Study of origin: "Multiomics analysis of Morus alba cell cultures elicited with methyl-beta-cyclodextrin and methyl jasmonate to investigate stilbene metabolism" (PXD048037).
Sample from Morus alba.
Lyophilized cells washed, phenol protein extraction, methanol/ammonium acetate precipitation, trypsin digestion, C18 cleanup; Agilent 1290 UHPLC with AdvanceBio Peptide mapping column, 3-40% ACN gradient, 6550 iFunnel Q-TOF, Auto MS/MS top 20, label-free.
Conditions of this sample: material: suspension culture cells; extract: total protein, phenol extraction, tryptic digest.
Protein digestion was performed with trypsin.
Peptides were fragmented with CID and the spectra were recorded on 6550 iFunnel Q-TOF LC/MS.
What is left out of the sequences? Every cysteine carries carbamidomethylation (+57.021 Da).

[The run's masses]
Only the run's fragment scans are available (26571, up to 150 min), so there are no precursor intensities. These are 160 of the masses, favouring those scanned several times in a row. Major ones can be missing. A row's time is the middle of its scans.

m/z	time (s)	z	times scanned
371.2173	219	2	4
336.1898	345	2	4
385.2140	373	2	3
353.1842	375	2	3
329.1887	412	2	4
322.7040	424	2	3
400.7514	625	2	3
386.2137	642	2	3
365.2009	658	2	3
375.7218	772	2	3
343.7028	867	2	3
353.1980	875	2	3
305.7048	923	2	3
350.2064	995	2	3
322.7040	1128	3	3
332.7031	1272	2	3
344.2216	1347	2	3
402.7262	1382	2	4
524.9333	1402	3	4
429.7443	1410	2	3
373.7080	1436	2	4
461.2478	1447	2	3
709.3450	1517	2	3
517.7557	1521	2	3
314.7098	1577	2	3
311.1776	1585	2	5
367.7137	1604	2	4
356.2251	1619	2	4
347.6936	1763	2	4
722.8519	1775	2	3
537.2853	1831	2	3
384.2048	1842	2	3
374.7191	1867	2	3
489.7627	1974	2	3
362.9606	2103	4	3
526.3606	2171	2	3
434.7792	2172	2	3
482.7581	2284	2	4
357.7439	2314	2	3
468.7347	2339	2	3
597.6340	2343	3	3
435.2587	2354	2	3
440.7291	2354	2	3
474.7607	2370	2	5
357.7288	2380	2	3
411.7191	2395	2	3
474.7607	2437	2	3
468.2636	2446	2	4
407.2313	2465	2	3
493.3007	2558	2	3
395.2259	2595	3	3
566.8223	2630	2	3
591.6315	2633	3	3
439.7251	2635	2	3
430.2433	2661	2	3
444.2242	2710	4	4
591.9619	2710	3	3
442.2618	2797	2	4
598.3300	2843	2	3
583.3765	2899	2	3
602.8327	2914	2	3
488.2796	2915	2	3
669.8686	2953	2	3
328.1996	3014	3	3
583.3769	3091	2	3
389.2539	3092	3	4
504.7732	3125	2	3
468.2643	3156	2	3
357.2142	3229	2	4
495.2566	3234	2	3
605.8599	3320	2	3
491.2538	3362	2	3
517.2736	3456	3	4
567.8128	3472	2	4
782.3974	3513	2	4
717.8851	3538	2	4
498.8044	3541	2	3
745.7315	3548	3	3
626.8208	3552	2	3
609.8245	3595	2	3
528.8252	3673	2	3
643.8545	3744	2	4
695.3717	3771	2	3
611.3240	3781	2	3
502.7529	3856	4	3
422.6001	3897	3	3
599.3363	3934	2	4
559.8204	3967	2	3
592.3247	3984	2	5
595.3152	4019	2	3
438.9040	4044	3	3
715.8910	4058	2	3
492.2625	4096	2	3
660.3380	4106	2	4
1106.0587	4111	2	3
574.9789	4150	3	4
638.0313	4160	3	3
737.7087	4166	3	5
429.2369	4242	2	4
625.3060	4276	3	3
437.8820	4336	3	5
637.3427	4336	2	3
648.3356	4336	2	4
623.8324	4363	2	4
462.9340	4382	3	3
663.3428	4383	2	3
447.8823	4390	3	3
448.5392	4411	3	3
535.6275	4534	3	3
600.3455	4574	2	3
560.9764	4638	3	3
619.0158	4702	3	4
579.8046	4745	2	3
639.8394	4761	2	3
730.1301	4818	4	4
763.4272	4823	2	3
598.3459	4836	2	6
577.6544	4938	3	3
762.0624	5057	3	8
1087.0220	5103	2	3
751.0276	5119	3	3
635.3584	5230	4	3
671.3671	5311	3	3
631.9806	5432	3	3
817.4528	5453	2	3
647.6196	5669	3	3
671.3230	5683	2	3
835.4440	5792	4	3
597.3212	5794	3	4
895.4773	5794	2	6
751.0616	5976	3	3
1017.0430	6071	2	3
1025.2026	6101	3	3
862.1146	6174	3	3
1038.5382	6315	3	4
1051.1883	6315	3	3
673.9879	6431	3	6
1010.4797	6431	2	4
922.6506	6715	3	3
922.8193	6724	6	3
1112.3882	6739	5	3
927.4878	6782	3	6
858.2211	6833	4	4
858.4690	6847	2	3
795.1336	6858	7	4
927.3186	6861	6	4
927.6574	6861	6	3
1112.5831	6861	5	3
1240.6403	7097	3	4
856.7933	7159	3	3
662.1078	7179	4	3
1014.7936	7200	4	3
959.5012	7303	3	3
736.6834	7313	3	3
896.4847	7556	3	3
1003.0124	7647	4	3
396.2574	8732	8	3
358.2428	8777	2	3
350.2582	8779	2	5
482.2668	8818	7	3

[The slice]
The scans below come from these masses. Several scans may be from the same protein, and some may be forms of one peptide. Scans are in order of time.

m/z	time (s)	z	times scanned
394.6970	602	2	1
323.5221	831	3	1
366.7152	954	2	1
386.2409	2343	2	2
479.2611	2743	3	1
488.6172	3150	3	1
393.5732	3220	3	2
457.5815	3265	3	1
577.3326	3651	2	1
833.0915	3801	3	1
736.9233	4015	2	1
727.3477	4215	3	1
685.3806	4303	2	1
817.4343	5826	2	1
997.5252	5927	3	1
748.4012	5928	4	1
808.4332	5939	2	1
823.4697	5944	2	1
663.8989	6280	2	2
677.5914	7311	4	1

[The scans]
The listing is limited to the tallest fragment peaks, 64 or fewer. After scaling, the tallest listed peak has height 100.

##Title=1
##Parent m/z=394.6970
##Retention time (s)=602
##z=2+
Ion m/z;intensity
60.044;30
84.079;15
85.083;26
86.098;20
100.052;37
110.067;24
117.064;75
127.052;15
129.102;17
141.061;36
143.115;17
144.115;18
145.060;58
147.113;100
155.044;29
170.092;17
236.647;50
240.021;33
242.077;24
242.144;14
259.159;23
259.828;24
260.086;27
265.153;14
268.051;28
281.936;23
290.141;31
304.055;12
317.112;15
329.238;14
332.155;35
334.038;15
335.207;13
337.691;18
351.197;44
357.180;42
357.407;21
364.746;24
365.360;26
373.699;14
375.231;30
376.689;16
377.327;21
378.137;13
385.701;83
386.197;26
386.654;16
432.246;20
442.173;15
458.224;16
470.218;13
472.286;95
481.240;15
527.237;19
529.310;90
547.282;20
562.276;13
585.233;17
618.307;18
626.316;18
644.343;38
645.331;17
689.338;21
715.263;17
Peptide: GSDGPISR (fairly high)
Ion assignments:
y3: 375.231
y4: 472.286
y4++: 236.647
y5: 529.310
y6: 644.343
b2: 145.060
b3: 260.086
b4: 317.112
b6: 527.237
y6-H2O: 626.316
y7-H2O++: 357.180
b2-H2O: 127.052
b3-H2O: 242.077
a2: 117.064
p-H2O++: 385.701
Imm-S: 60.044
Imm-L/I: 86.098

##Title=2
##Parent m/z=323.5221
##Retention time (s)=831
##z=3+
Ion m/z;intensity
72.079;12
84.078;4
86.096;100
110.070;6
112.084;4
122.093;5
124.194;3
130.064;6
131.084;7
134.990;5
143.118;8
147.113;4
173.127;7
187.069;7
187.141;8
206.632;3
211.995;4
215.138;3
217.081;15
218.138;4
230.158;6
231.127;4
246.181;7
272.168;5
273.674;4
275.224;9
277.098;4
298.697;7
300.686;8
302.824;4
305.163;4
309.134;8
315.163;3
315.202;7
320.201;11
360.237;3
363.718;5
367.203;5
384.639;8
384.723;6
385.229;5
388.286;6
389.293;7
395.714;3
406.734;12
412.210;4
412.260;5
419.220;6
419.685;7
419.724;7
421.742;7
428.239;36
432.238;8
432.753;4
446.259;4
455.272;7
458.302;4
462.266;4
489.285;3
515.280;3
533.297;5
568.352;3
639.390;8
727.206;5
Peptide: ISEAIHK(carb)K (low); ISEAIHKK(carb) (very low)
Ion assignments, taking the likeliest candidate:
y1: 147.113
y3: 455.272
y4: 568.352
y5: 639.390
y5++: 320.201
y6++: 384.723
y7++: 428.239
y7-NH3++: 419.724
a2: 173.127
Imm-L/I: 86.096
Imm-H: 110.070

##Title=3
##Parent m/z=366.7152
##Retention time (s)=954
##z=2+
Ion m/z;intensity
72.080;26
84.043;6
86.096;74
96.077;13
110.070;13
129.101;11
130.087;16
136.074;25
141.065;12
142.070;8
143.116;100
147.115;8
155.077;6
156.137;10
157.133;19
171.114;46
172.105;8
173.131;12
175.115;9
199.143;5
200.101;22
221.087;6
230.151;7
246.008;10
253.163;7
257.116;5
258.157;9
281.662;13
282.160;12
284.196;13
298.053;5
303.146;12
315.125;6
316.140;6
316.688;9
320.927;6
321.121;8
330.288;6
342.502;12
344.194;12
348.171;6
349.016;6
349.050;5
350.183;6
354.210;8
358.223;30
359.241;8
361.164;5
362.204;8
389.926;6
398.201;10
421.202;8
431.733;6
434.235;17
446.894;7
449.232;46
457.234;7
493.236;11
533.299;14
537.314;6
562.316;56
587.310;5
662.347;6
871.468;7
Peptide: GLISNTK (medium)
Ion assignments:
y1: 147.115
y3: 362.204
y4: 449.232
y5: 562.316
y5++: 281.662
b2: 171.114
b3: 284.196
y1-H2O: 129.101
y1-NH3: 130.087
y2-H2O: 230.151
y3-H2O: 344.194
a2: 143.116
Imm-L/I: 86.096

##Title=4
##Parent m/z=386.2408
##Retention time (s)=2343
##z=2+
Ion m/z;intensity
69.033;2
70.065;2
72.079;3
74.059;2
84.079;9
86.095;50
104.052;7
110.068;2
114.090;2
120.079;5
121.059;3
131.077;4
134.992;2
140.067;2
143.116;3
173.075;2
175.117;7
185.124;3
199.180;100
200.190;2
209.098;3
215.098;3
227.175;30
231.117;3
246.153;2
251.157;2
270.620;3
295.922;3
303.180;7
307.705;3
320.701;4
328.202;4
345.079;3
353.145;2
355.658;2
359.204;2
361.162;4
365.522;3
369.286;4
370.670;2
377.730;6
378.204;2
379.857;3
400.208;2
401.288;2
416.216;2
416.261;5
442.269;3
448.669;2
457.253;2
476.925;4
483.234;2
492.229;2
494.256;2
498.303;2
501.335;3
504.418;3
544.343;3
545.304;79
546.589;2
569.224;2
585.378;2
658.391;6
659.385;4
Peptide: LIEIGAR (high)
Ion assignments:
y1: 175.117
y2: 246.153
y3: 303.180
y4: 416.261
y5: 545.304
y6: 658.391
b2: 227.175
a2: 199.180
p-NH3++: 377.730
Imm-L/I: 86.095

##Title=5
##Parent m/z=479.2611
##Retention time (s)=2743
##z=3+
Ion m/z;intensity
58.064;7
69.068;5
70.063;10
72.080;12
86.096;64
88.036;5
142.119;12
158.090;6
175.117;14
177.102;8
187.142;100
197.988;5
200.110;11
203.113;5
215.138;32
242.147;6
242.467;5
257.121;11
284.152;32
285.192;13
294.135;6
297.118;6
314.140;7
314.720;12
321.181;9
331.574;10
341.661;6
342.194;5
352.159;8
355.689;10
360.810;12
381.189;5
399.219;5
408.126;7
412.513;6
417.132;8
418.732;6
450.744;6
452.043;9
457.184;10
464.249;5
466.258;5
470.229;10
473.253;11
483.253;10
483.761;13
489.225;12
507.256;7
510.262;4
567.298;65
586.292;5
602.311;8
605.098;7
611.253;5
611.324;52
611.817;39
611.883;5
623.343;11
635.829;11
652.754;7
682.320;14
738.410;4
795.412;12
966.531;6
Peptide: TLANAGLIDPASHR (high)
Ion assignments:
y1: 175.117
y3++: 200.110
y5: 567.298
y5++: 284.152
y6: 682.320
y6++: 341.661
y7: 795.412
y9++: 483.253
y12++: 611.324
b2: 215.138
b10: 966.531
y1-NH3: 158.090
y12-H2O++: 602.311
b6-H2O: 510.262
b7-H2O: 623.343
a2: 187.142
p-H2O+++: 473.253
internal AGL: 242.147
internal ANA: 257.121
Imm-P: 70.063
Imm-L/I: 86.096

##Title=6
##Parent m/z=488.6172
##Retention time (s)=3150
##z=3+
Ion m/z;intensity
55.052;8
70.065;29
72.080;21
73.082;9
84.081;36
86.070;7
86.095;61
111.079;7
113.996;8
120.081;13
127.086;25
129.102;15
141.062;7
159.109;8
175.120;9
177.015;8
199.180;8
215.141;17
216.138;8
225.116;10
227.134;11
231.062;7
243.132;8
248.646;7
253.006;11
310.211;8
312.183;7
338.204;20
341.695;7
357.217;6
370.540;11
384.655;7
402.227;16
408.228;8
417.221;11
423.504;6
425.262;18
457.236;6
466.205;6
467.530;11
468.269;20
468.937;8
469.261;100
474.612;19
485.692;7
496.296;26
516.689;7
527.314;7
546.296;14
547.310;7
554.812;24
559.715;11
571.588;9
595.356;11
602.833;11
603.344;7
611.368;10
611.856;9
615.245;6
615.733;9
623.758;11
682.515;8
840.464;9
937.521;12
Peptide: ELLK(carb)PSASVALHR (fairly high)
Ion assignments:
y1: 175.120
y2: 312.183
y3: 425.262
y4: 496.296
y5: 595.356
y8: 840.464
y9: 937.521
y9++: 469.261
y10++: 554.812
y11++: 611.368
b2: 243.132
b4: 527.314
y3-NH3: 408.228
y10-NH3++: 546.296
y11-NH3++: 602.833
b3-H2O: 338.204
a2: 215.141
Imm-P: 70.065
Imm-V: 72.080
Imm-L/I: 86.095

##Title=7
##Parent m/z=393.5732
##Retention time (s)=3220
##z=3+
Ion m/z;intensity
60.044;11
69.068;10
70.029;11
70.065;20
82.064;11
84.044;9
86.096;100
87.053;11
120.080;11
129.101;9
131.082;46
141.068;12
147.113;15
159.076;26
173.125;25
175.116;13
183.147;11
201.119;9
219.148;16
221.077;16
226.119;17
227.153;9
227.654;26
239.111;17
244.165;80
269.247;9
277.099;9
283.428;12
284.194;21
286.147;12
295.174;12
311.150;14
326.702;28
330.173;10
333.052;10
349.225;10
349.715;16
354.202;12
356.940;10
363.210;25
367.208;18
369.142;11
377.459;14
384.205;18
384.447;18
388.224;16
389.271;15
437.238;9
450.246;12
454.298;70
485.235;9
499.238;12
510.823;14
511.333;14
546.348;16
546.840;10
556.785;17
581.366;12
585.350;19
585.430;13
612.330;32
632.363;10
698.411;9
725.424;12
Peptide: SADKPLLPLPK (fairly high)
Ion assignments:
y1: 147.113
y2: 244.165
y4: 454.298
y4++: 227.654
y5++: 284.194
y7++: 389.271
y9++: 510.823
y10++: 546.348
b2: 159.076
b6: 612.330
b7: 725.424
b7++: 363.210
y1-H2O: 129.101
b2-H2O: 141.068
b7-H2O++: 354.202
a1: 60.044
a2: 131.082
Imm-P: 70.065
Imm-L/I: 86.096

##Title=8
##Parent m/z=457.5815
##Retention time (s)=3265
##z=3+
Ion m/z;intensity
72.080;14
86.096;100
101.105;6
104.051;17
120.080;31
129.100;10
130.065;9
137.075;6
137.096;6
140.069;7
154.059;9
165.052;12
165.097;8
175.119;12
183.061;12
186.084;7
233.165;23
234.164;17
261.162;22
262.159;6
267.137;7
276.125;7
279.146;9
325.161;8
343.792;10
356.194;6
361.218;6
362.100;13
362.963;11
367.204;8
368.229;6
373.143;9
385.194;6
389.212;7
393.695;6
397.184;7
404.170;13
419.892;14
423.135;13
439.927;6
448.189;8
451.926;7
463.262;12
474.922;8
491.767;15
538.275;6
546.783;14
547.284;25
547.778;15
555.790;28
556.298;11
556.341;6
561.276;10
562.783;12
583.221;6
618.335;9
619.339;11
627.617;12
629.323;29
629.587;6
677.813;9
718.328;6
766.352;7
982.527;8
Peptide: IFQGVAHGWTVR (high)
Ion assignments:
y1: 175.119
y5: 618.335
y8++: 463.262
y9: 982.527
y9++: 491.767
y10++: 555.790
y11++: 629.323
b2: 261.162
b3: 389.212
y10-H2O++: 546.783
y10-NH3++: 547.284
a2: 233.165
a3: 361.218
internal QGVA: 356.194
Imm-V: 72.080
Imm-L/I: 86.096
Imm-F: 120.080

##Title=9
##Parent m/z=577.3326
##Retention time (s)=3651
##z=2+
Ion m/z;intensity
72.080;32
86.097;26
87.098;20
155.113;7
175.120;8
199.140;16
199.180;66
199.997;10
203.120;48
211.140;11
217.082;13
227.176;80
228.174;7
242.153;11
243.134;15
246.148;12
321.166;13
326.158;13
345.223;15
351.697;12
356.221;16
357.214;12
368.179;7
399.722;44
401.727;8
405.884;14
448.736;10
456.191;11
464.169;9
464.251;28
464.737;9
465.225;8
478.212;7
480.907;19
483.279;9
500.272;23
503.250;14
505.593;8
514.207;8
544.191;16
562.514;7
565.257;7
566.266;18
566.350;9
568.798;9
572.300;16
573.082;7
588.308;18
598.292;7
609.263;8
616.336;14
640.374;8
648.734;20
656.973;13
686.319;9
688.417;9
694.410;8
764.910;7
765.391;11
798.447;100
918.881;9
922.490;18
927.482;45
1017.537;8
Peptide: LLEPLQDVAR (high)
Ion assignments:
y1: 175.120
y3: 345.223
y5: 588.308
y7: 798.447
y7++: 399.722
y8: 927.482
y8++: 464.251
b2: 227.176
b3: 356.221
b5: 566.350
b6: 694.410
a2: 199.180
internal LE: 243.134
Imm-V: 72.080
Imm-L/I: 86.097

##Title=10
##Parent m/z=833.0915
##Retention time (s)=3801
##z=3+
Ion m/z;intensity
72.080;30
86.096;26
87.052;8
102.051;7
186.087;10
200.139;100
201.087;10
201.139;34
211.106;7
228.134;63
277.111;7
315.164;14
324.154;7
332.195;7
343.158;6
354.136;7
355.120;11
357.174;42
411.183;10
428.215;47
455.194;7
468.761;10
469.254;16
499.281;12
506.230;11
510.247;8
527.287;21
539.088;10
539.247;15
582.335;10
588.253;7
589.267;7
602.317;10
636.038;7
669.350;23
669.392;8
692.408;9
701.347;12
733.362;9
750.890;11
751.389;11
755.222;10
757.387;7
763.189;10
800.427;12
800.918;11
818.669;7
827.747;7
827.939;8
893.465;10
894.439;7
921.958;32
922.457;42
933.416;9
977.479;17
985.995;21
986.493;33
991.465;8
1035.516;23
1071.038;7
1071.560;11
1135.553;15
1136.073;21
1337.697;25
Peptide: NIEAVQGADVYPASQQMLIHQGK (high)
Ion assignments:
y3: 332.195
y4: 469.254
y5: 582.335
y12: 1337.697
y12++: 669.350
y13++: 750.890
y14++: 800.427
y16++: 893.465
y17++: 921.958
y18++: 985.995
y19++: 1035.516
y20++: 1071.038
y21++: 1135.553
b2: 228.134
b3: 357.174
b4: 428.215
b5: 527.287
y3-NH3: 315.164
y18-NH3++: 977.479
b2-NH3: 211.106
b4-NH3: 411.183
b5-NH3: 510.247
a2: 200.139
internal QG: 186.087
internal EA: 201.087
internal GADV: 343.158
Imm-V: 72.080
Imm-L/I: 86.096
a2 13C: 201.139
y13++ 13C: 751.389
y17++ 13C: 922.457
y18++ 13C: 986.493

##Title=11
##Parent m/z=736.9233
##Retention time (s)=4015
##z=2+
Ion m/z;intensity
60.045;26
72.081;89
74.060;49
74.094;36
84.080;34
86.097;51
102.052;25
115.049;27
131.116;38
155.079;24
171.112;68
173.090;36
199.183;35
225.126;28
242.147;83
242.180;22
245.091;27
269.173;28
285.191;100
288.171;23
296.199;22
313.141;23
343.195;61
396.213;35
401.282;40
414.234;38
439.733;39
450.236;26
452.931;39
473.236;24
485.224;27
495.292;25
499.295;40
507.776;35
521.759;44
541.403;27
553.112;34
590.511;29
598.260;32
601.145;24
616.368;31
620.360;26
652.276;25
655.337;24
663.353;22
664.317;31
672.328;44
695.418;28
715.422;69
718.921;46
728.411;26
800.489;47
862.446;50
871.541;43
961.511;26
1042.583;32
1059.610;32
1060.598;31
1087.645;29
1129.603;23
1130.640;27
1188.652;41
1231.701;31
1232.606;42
Peptide: VAATASTAK(carb)LDLLR (fairly high)
Ion assignments:
y3: 401.282
y6: 800.489
y7: 871.541
y9: 1059.610
y10: 1130.640
y11: 1231.701
b2: 171.112
b3: 242.147
b4: 343.195
b5: 414.234
y4-NH3: 499.295
y9-NH3: 1042.583
b8-H2O: 655.337
p-NH3++: 728.411
Imm-S: 60.045
Imm-V: 72.081
Imm-T: 74.060
Imm-L/I: 86.097

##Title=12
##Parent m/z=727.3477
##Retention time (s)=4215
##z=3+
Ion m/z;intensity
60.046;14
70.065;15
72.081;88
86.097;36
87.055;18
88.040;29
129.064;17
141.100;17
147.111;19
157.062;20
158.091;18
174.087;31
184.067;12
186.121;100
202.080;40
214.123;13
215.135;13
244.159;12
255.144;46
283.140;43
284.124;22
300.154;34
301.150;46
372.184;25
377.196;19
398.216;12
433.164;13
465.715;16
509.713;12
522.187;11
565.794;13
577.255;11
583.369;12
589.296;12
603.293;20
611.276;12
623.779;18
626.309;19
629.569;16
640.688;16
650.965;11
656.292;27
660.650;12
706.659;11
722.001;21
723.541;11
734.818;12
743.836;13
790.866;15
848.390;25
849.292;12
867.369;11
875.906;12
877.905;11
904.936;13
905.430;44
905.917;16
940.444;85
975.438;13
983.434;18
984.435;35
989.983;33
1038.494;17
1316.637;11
Peptide: NSVALDIVNFGEEDDGKTEK (fairly high)
Ion assignments:
y1: 147.111
y3: 377.196
y14++: 790.866
y15++: 848.390
y16++: 904.936
y17++: 940.444
y18++: 989.983
b2: 202.080
b3: 301.150
b4: 372.184
b3-H2O: 283.140
b3-NH3: 284.124
a1: 87.055
a2: 174.087
internal ALD: 300.154
Imm-V: 72.081
Imm-L/I: 86.097
Imm-D: 88.040

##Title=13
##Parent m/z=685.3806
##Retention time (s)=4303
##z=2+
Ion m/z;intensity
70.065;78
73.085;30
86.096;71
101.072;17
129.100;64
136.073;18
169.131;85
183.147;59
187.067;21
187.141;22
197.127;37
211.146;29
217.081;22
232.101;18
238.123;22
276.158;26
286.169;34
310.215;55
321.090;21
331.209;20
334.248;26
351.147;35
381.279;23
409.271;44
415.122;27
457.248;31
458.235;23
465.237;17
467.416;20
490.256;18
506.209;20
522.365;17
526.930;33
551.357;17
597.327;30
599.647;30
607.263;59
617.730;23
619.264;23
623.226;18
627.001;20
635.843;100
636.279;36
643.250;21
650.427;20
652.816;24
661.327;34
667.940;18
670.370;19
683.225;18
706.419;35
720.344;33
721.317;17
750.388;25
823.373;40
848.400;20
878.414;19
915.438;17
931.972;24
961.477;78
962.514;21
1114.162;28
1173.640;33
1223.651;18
Peptide: VPLVIQLTDDEK (high)
Ion assignments:
y2: 276.158
y4: 506.209
y5: 607.263
y6: 720.344
y7: 848.400
y8: 961.477
y10: 1173.640
y11++: 635.843
b2: 197.127
b3: 310.215
b5: 522.365
b6: 650.427
b11: 1223.651
a2: 169.131
internal PLVIQ: 551.357
Imm-P: 70.065
Imm-L/I: 86.096
Imm-Q: 101.072

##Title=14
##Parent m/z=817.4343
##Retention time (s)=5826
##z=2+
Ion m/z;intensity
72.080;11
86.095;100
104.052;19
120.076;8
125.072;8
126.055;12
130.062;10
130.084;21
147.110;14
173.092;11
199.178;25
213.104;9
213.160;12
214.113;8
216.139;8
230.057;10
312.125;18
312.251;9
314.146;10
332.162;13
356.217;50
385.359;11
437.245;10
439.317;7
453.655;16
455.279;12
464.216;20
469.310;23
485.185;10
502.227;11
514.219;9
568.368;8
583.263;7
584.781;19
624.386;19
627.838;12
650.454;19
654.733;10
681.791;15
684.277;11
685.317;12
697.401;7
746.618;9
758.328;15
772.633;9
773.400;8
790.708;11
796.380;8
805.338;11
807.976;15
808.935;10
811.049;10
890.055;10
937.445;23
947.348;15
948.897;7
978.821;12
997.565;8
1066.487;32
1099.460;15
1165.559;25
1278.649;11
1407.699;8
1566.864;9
Peptide: ILQ(deam)LVESCIIDMAK (high)
Ion assignments:
y1: 147.110
y4: 464.216
y8: 937.445
y9: 1066.487
y10: 1165.559
y11: 1278.649
y12: 1407.699
b3: 356.217
b5: 568.368
b6: 697.401
y3-NH3: 332.162
a2: 199.178
internal LV: 213.160
Imm-V: 72.080
Imm-L/I: 86.095
Imm-M: 104.052

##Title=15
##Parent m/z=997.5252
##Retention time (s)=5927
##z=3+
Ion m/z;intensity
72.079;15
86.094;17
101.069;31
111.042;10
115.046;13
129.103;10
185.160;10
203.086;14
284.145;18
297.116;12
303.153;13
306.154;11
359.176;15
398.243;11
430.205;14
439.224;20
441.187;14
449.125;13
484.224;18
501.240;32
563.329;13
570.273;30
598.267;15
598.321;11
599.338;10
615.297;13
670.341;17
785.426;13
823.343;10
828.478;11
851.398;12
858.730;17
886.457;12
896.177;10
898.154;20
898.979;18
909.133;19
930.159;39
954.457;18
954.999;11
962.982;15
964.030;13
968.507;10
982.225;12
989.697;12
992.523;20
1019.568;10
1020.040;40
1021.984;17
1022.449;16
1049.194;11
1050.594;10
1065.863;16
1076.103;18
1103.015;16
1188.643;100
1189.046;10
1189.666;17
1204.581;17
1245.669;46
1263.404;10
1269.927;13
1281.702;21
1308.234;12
Peptide: AMVQANPQILQPMLQE(me)LGKQNPQLMR (very low); AMVQANPQILQPMLQELGK(me)QNPQLMR (very low)
Ion assignments, taking the likeliest candidate:
y2: 306.154
y7: 886.457
y15++: 898.979
y17++: 1019.568
y18++: 1076.103
y20++: 1188.643
y21++: 1245.669
b2: 203.086
b4: 430.205
b5: 501.240
b6: 615.297
b3-H2O: 284.145
b5-NH3: 484.224
b6-NH3: 598.267
internal MVQ: 359.176
Imm-V: 72.079
Imm-L/I: 86.094

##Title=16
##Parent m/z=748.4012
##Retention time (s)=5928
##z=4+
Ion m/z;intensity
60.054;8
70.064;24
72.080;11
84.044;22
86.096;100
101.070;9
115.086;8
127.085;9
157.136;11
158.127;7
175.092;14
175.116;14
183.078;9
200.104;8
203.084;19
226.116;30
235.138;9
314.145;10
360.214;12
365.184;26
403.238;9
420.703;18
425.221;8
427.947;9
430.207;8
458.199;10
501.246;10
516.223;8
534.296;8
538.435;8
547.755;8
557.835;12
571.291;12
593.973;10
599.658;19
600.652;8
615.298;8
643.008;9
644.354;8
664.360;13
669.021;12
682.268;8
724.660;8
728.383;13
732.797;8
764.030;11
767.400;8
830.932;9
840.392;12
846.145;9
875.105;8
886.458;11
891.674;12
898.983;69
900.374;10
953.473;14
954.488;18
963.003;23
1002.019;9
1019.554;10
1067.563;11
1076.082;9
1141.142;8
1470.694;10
Peptide: AMVQANPQILQPMLQE(me)LGKQNPQLMR (low); AMVQANPQILQPMLQELGK(me)QNPQLMR (very low)
Ion assignments, taking the likeliest candidate:
y1: 175.116
y5: 644.354
y7: 886.458
y11++: 664.360
y12++: 728.383
y15++: 898.983
y15+++: 599.658
y16++: 963.003
y17++: 1019.554
y18++: 1076.082
b2: 203.084
b4: 430.207
b5: 501.246
b6: 615.298
b8: 840.392
b9: 953.473
y16-NH3++: 954.488
y18-NH3++: 1067.563
a2: 175.092
internal QA: 200.104
internal PQ: 226.116
internal QAN: 314.145
Imm-P: 70.064
Imm-V: 72.080
Imm-Q-NH3: 84.044
Imm-L/I: 86.096
Imm-Q: 101.070

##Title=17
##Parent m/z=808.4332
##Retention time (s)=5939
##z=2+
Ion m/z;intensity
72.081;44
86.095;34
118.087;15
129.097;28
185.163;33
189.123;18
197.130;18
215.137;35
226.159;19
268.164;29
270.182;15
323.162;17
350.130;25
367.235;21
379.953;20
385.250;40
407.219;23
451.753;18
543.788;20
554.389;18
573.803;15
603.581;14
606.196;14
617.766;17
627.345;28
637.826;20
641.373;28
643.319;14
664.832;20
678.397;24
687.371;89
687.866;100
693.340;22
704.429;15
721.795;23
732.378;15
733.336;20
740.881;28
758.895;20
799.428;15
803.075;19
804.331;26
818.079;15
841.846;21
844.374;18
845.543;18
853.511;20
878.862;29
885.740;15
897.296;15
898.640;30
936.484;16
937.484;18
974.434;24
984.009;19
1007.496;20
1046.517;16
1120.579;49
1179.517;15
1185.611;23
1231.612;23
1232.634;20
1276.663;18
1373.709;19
Peptide: ELPGVLALDEATPVAV plus a sodium ion in place of a proton (+21.982 Da), site not determined (low)
Ion assignments:
y1: 118.087
y2: 189.123
y4: 385.250
y10: 1007.496
y11: 1120.579
y13: 1276.663
y14: 1373.709
b12: 1231.612
y3-H2O: 270.182
y4-H2O: 367.235
a2: 215.137
p-H2O++: 799.428
internal LPG: 268.164
Imm-V: 72.081
Imm-L/I: 86.095

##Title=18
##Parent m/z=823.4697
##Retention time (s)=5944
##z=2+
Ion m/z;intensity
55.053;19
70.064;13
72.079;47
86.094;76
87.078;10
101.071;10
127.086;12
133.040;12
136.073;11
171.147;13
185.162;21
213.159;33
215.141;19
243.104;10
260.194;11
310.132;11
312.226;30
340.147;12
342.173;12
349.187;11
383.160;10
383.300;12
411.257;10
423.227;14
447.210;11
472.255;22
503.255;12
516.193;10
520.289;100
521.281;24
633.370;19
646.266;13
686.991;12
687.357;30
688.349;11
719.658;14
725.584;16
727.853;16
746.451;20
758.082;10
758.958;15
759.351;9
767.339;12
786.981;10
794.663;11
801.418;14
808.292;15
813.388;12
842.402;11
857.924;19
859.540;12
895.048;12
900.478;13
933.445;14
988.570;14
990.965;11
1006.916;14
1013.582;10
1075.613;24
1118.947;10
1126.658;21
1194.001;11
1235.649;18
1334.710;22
Peptide: VLVVCSELLIPTFR (medium)
Ion assignments:
y3: 423.227
y4: 520.289
y5: 633.370
y6: 746.451
y7: 859.540
y8: 988.570
y9: 1075.613
y10: 1235.649
y11: 1334.710
b2: 213.159
b3: 312.226
b8: 900.478
b9: 1013.582
b10: 1126.658
y4-NH3: 503.255
a2: 185.162
internal LVVC: 472.255
Imm-P: 70.064
Imm-V: 72.079
Imm-L/I: 86.094

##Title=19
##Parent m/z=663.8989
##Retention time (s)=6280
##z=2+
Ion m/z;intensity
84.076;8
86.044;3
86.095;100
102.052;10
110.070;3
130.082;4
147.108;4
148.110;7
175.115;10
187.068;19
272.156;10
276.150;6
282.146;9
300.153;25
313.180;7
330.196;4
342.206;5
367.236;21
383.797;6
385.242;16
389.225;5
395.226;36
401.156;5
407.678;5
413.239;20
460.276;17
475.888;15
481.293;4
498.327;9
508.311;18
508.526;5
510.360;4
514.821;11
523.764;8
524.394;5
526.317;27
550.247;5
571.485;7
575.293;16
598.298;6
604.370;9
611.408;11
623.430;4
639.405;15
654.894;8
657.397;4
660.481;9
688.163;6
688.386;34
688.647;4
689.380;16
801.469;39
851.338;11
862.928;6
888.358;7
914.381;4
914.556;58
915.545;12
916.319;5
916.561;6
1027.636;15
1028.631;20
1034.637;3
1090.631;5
Peptide: EGLILLIDAIEK (high)
Ion assignments:
y2: 276.150
y4: 460.276
y5: 575.293
y6: 688.386
y7: 801.469
y8: 914.556
y9: 1027.636
b2: 187.068
b3: 300.153
b4: 413.239
b5: 526.317
b6: 639.405
b3-H2O: 282.146
b4-H2O: 395.226
b5-H2O: 508.311
a3: 272.156
a4: 385.242
a5: 498.327
a6: 611.408
p-H2O++: 654.894
Imm-L/I: 86.095

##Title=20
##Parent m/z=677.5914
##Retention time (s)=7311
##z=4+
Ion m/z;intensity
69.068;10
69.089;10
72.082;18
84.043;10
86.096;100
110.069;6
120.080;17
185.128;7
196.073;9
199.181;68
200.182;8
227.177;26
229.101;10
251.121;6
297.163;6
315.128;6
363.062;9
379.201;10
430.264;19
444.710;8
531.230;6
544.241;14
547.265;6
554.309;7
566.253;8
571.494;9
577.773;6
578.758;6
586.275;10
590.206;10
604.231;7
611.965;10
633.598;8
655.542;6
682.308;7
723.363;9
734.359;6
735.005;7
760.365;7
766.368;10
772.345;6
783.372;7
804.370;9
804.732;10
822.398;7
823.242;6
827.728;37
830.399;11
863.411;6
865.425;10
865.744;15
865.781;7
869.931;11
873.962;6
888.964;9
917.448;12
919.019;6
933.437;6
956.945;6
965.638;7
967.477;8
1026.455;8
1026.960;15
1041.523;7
Peptide: not identified

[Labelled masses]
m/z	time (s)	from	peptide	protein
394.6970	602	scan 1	GSDGPISR	BAG family molecular chaperone regulator 7 (W9S1M7)
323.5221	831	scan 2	ISEAIHK(carb)K (site uncertain)	phosphopyruvate hydratase (W9SEQ1)
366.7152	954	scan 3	GLISNTK (uncertain)	Putative S-adenosylmethionine-dependent methyltransferase (W9QWN6), if the peptide is right
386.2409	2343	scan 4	LIEIGAR	pyruvate decarboxylase (W9S7M4)
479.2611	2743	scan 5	TLANAGLIDPASHR	2Fe-2S ferredoxin-type domain-containing protein (W9R7K3)
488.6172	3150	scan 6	ELLK(carb)PSASVALHR	26S protease regulatory subunit 6B-like protein (W9R6T4)
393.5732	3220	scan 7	SADKPLLPLPK	beta-glucosidase (W9RE06)
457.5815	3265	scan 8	IFQGVAHGWTVR	Dienelactone hydrolase domain-containing protein (W9RU07)
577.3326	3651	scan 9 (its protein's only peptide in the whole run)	LLEPLQDVAR	protein disulfide-isomerase (W9R659) (rests on one peptide)
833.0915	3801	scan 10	NIEAVQGADVYPASQQMLIHQGK	Ubiquitin receptor RAD23 (W9SB85)
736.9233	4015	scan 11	VAATASTAK(carb)LDLLR	Quinone oxidoreductase-like protein (W9S0M4)
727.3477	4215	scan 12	NSVALDIVNFGEEDDGKTEK	26S proteasome non-ATPase regulatory subunit 4 homolog (W9T0R3)
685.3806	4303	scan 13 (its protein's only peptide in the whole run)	VPLVIQLTDDEK	Tryptophan--tRNA ligase, cytoplasmic (W9S271) (rests on one peptide)
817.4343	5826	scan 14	ILQ(deam)LVESCIIDMAK	Putative S-adenosylmethionine-dependent methyltransferase (W9QWN6)
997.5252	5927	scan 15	AMVQANPQILQPMLQE(me)LGKQNPQLMR (only a guess)	Ubiquitin receptor RAD23 (W9SB85), if the peptide is right
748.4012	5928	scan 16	AMVQANPQILQPMLQE(me)LGKQNPQLMR (site uncertain)	Ubiquitin receptor RAD23 (W9SB85)
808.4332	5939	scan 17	ELPGVLALDEATPVAV, carrying a sodium ion in place of a proton (+21.982 Da) at an undetermined site (only a guess)	Phosphoglycerate kinase (W9R524), if the peptide is right
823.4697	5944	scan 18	VLVVCSELLIPTFR (uncertain)	-
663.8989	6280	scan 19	EGLILLIDAIEK	phosphopyruvate hydratase (W9SEQ1)
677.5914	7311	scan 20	unknown	-

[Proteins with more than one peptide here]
- Scans 2 and 19: 2 peptides of phosphopyruvate hydratase (L484_004312, W9SEQ1, Morus notabilis). These scans cover residues 283-294 and 391-398 of its 538 residues.
- Scans 10 and 16: 2 peptides of Ubiquitin receptor RAD23 (L484_008644, W9SB85, Morus notabilis). These scans cover residues 29-51 and 308-333 of its 421 residues. Scan 15 may belong here too.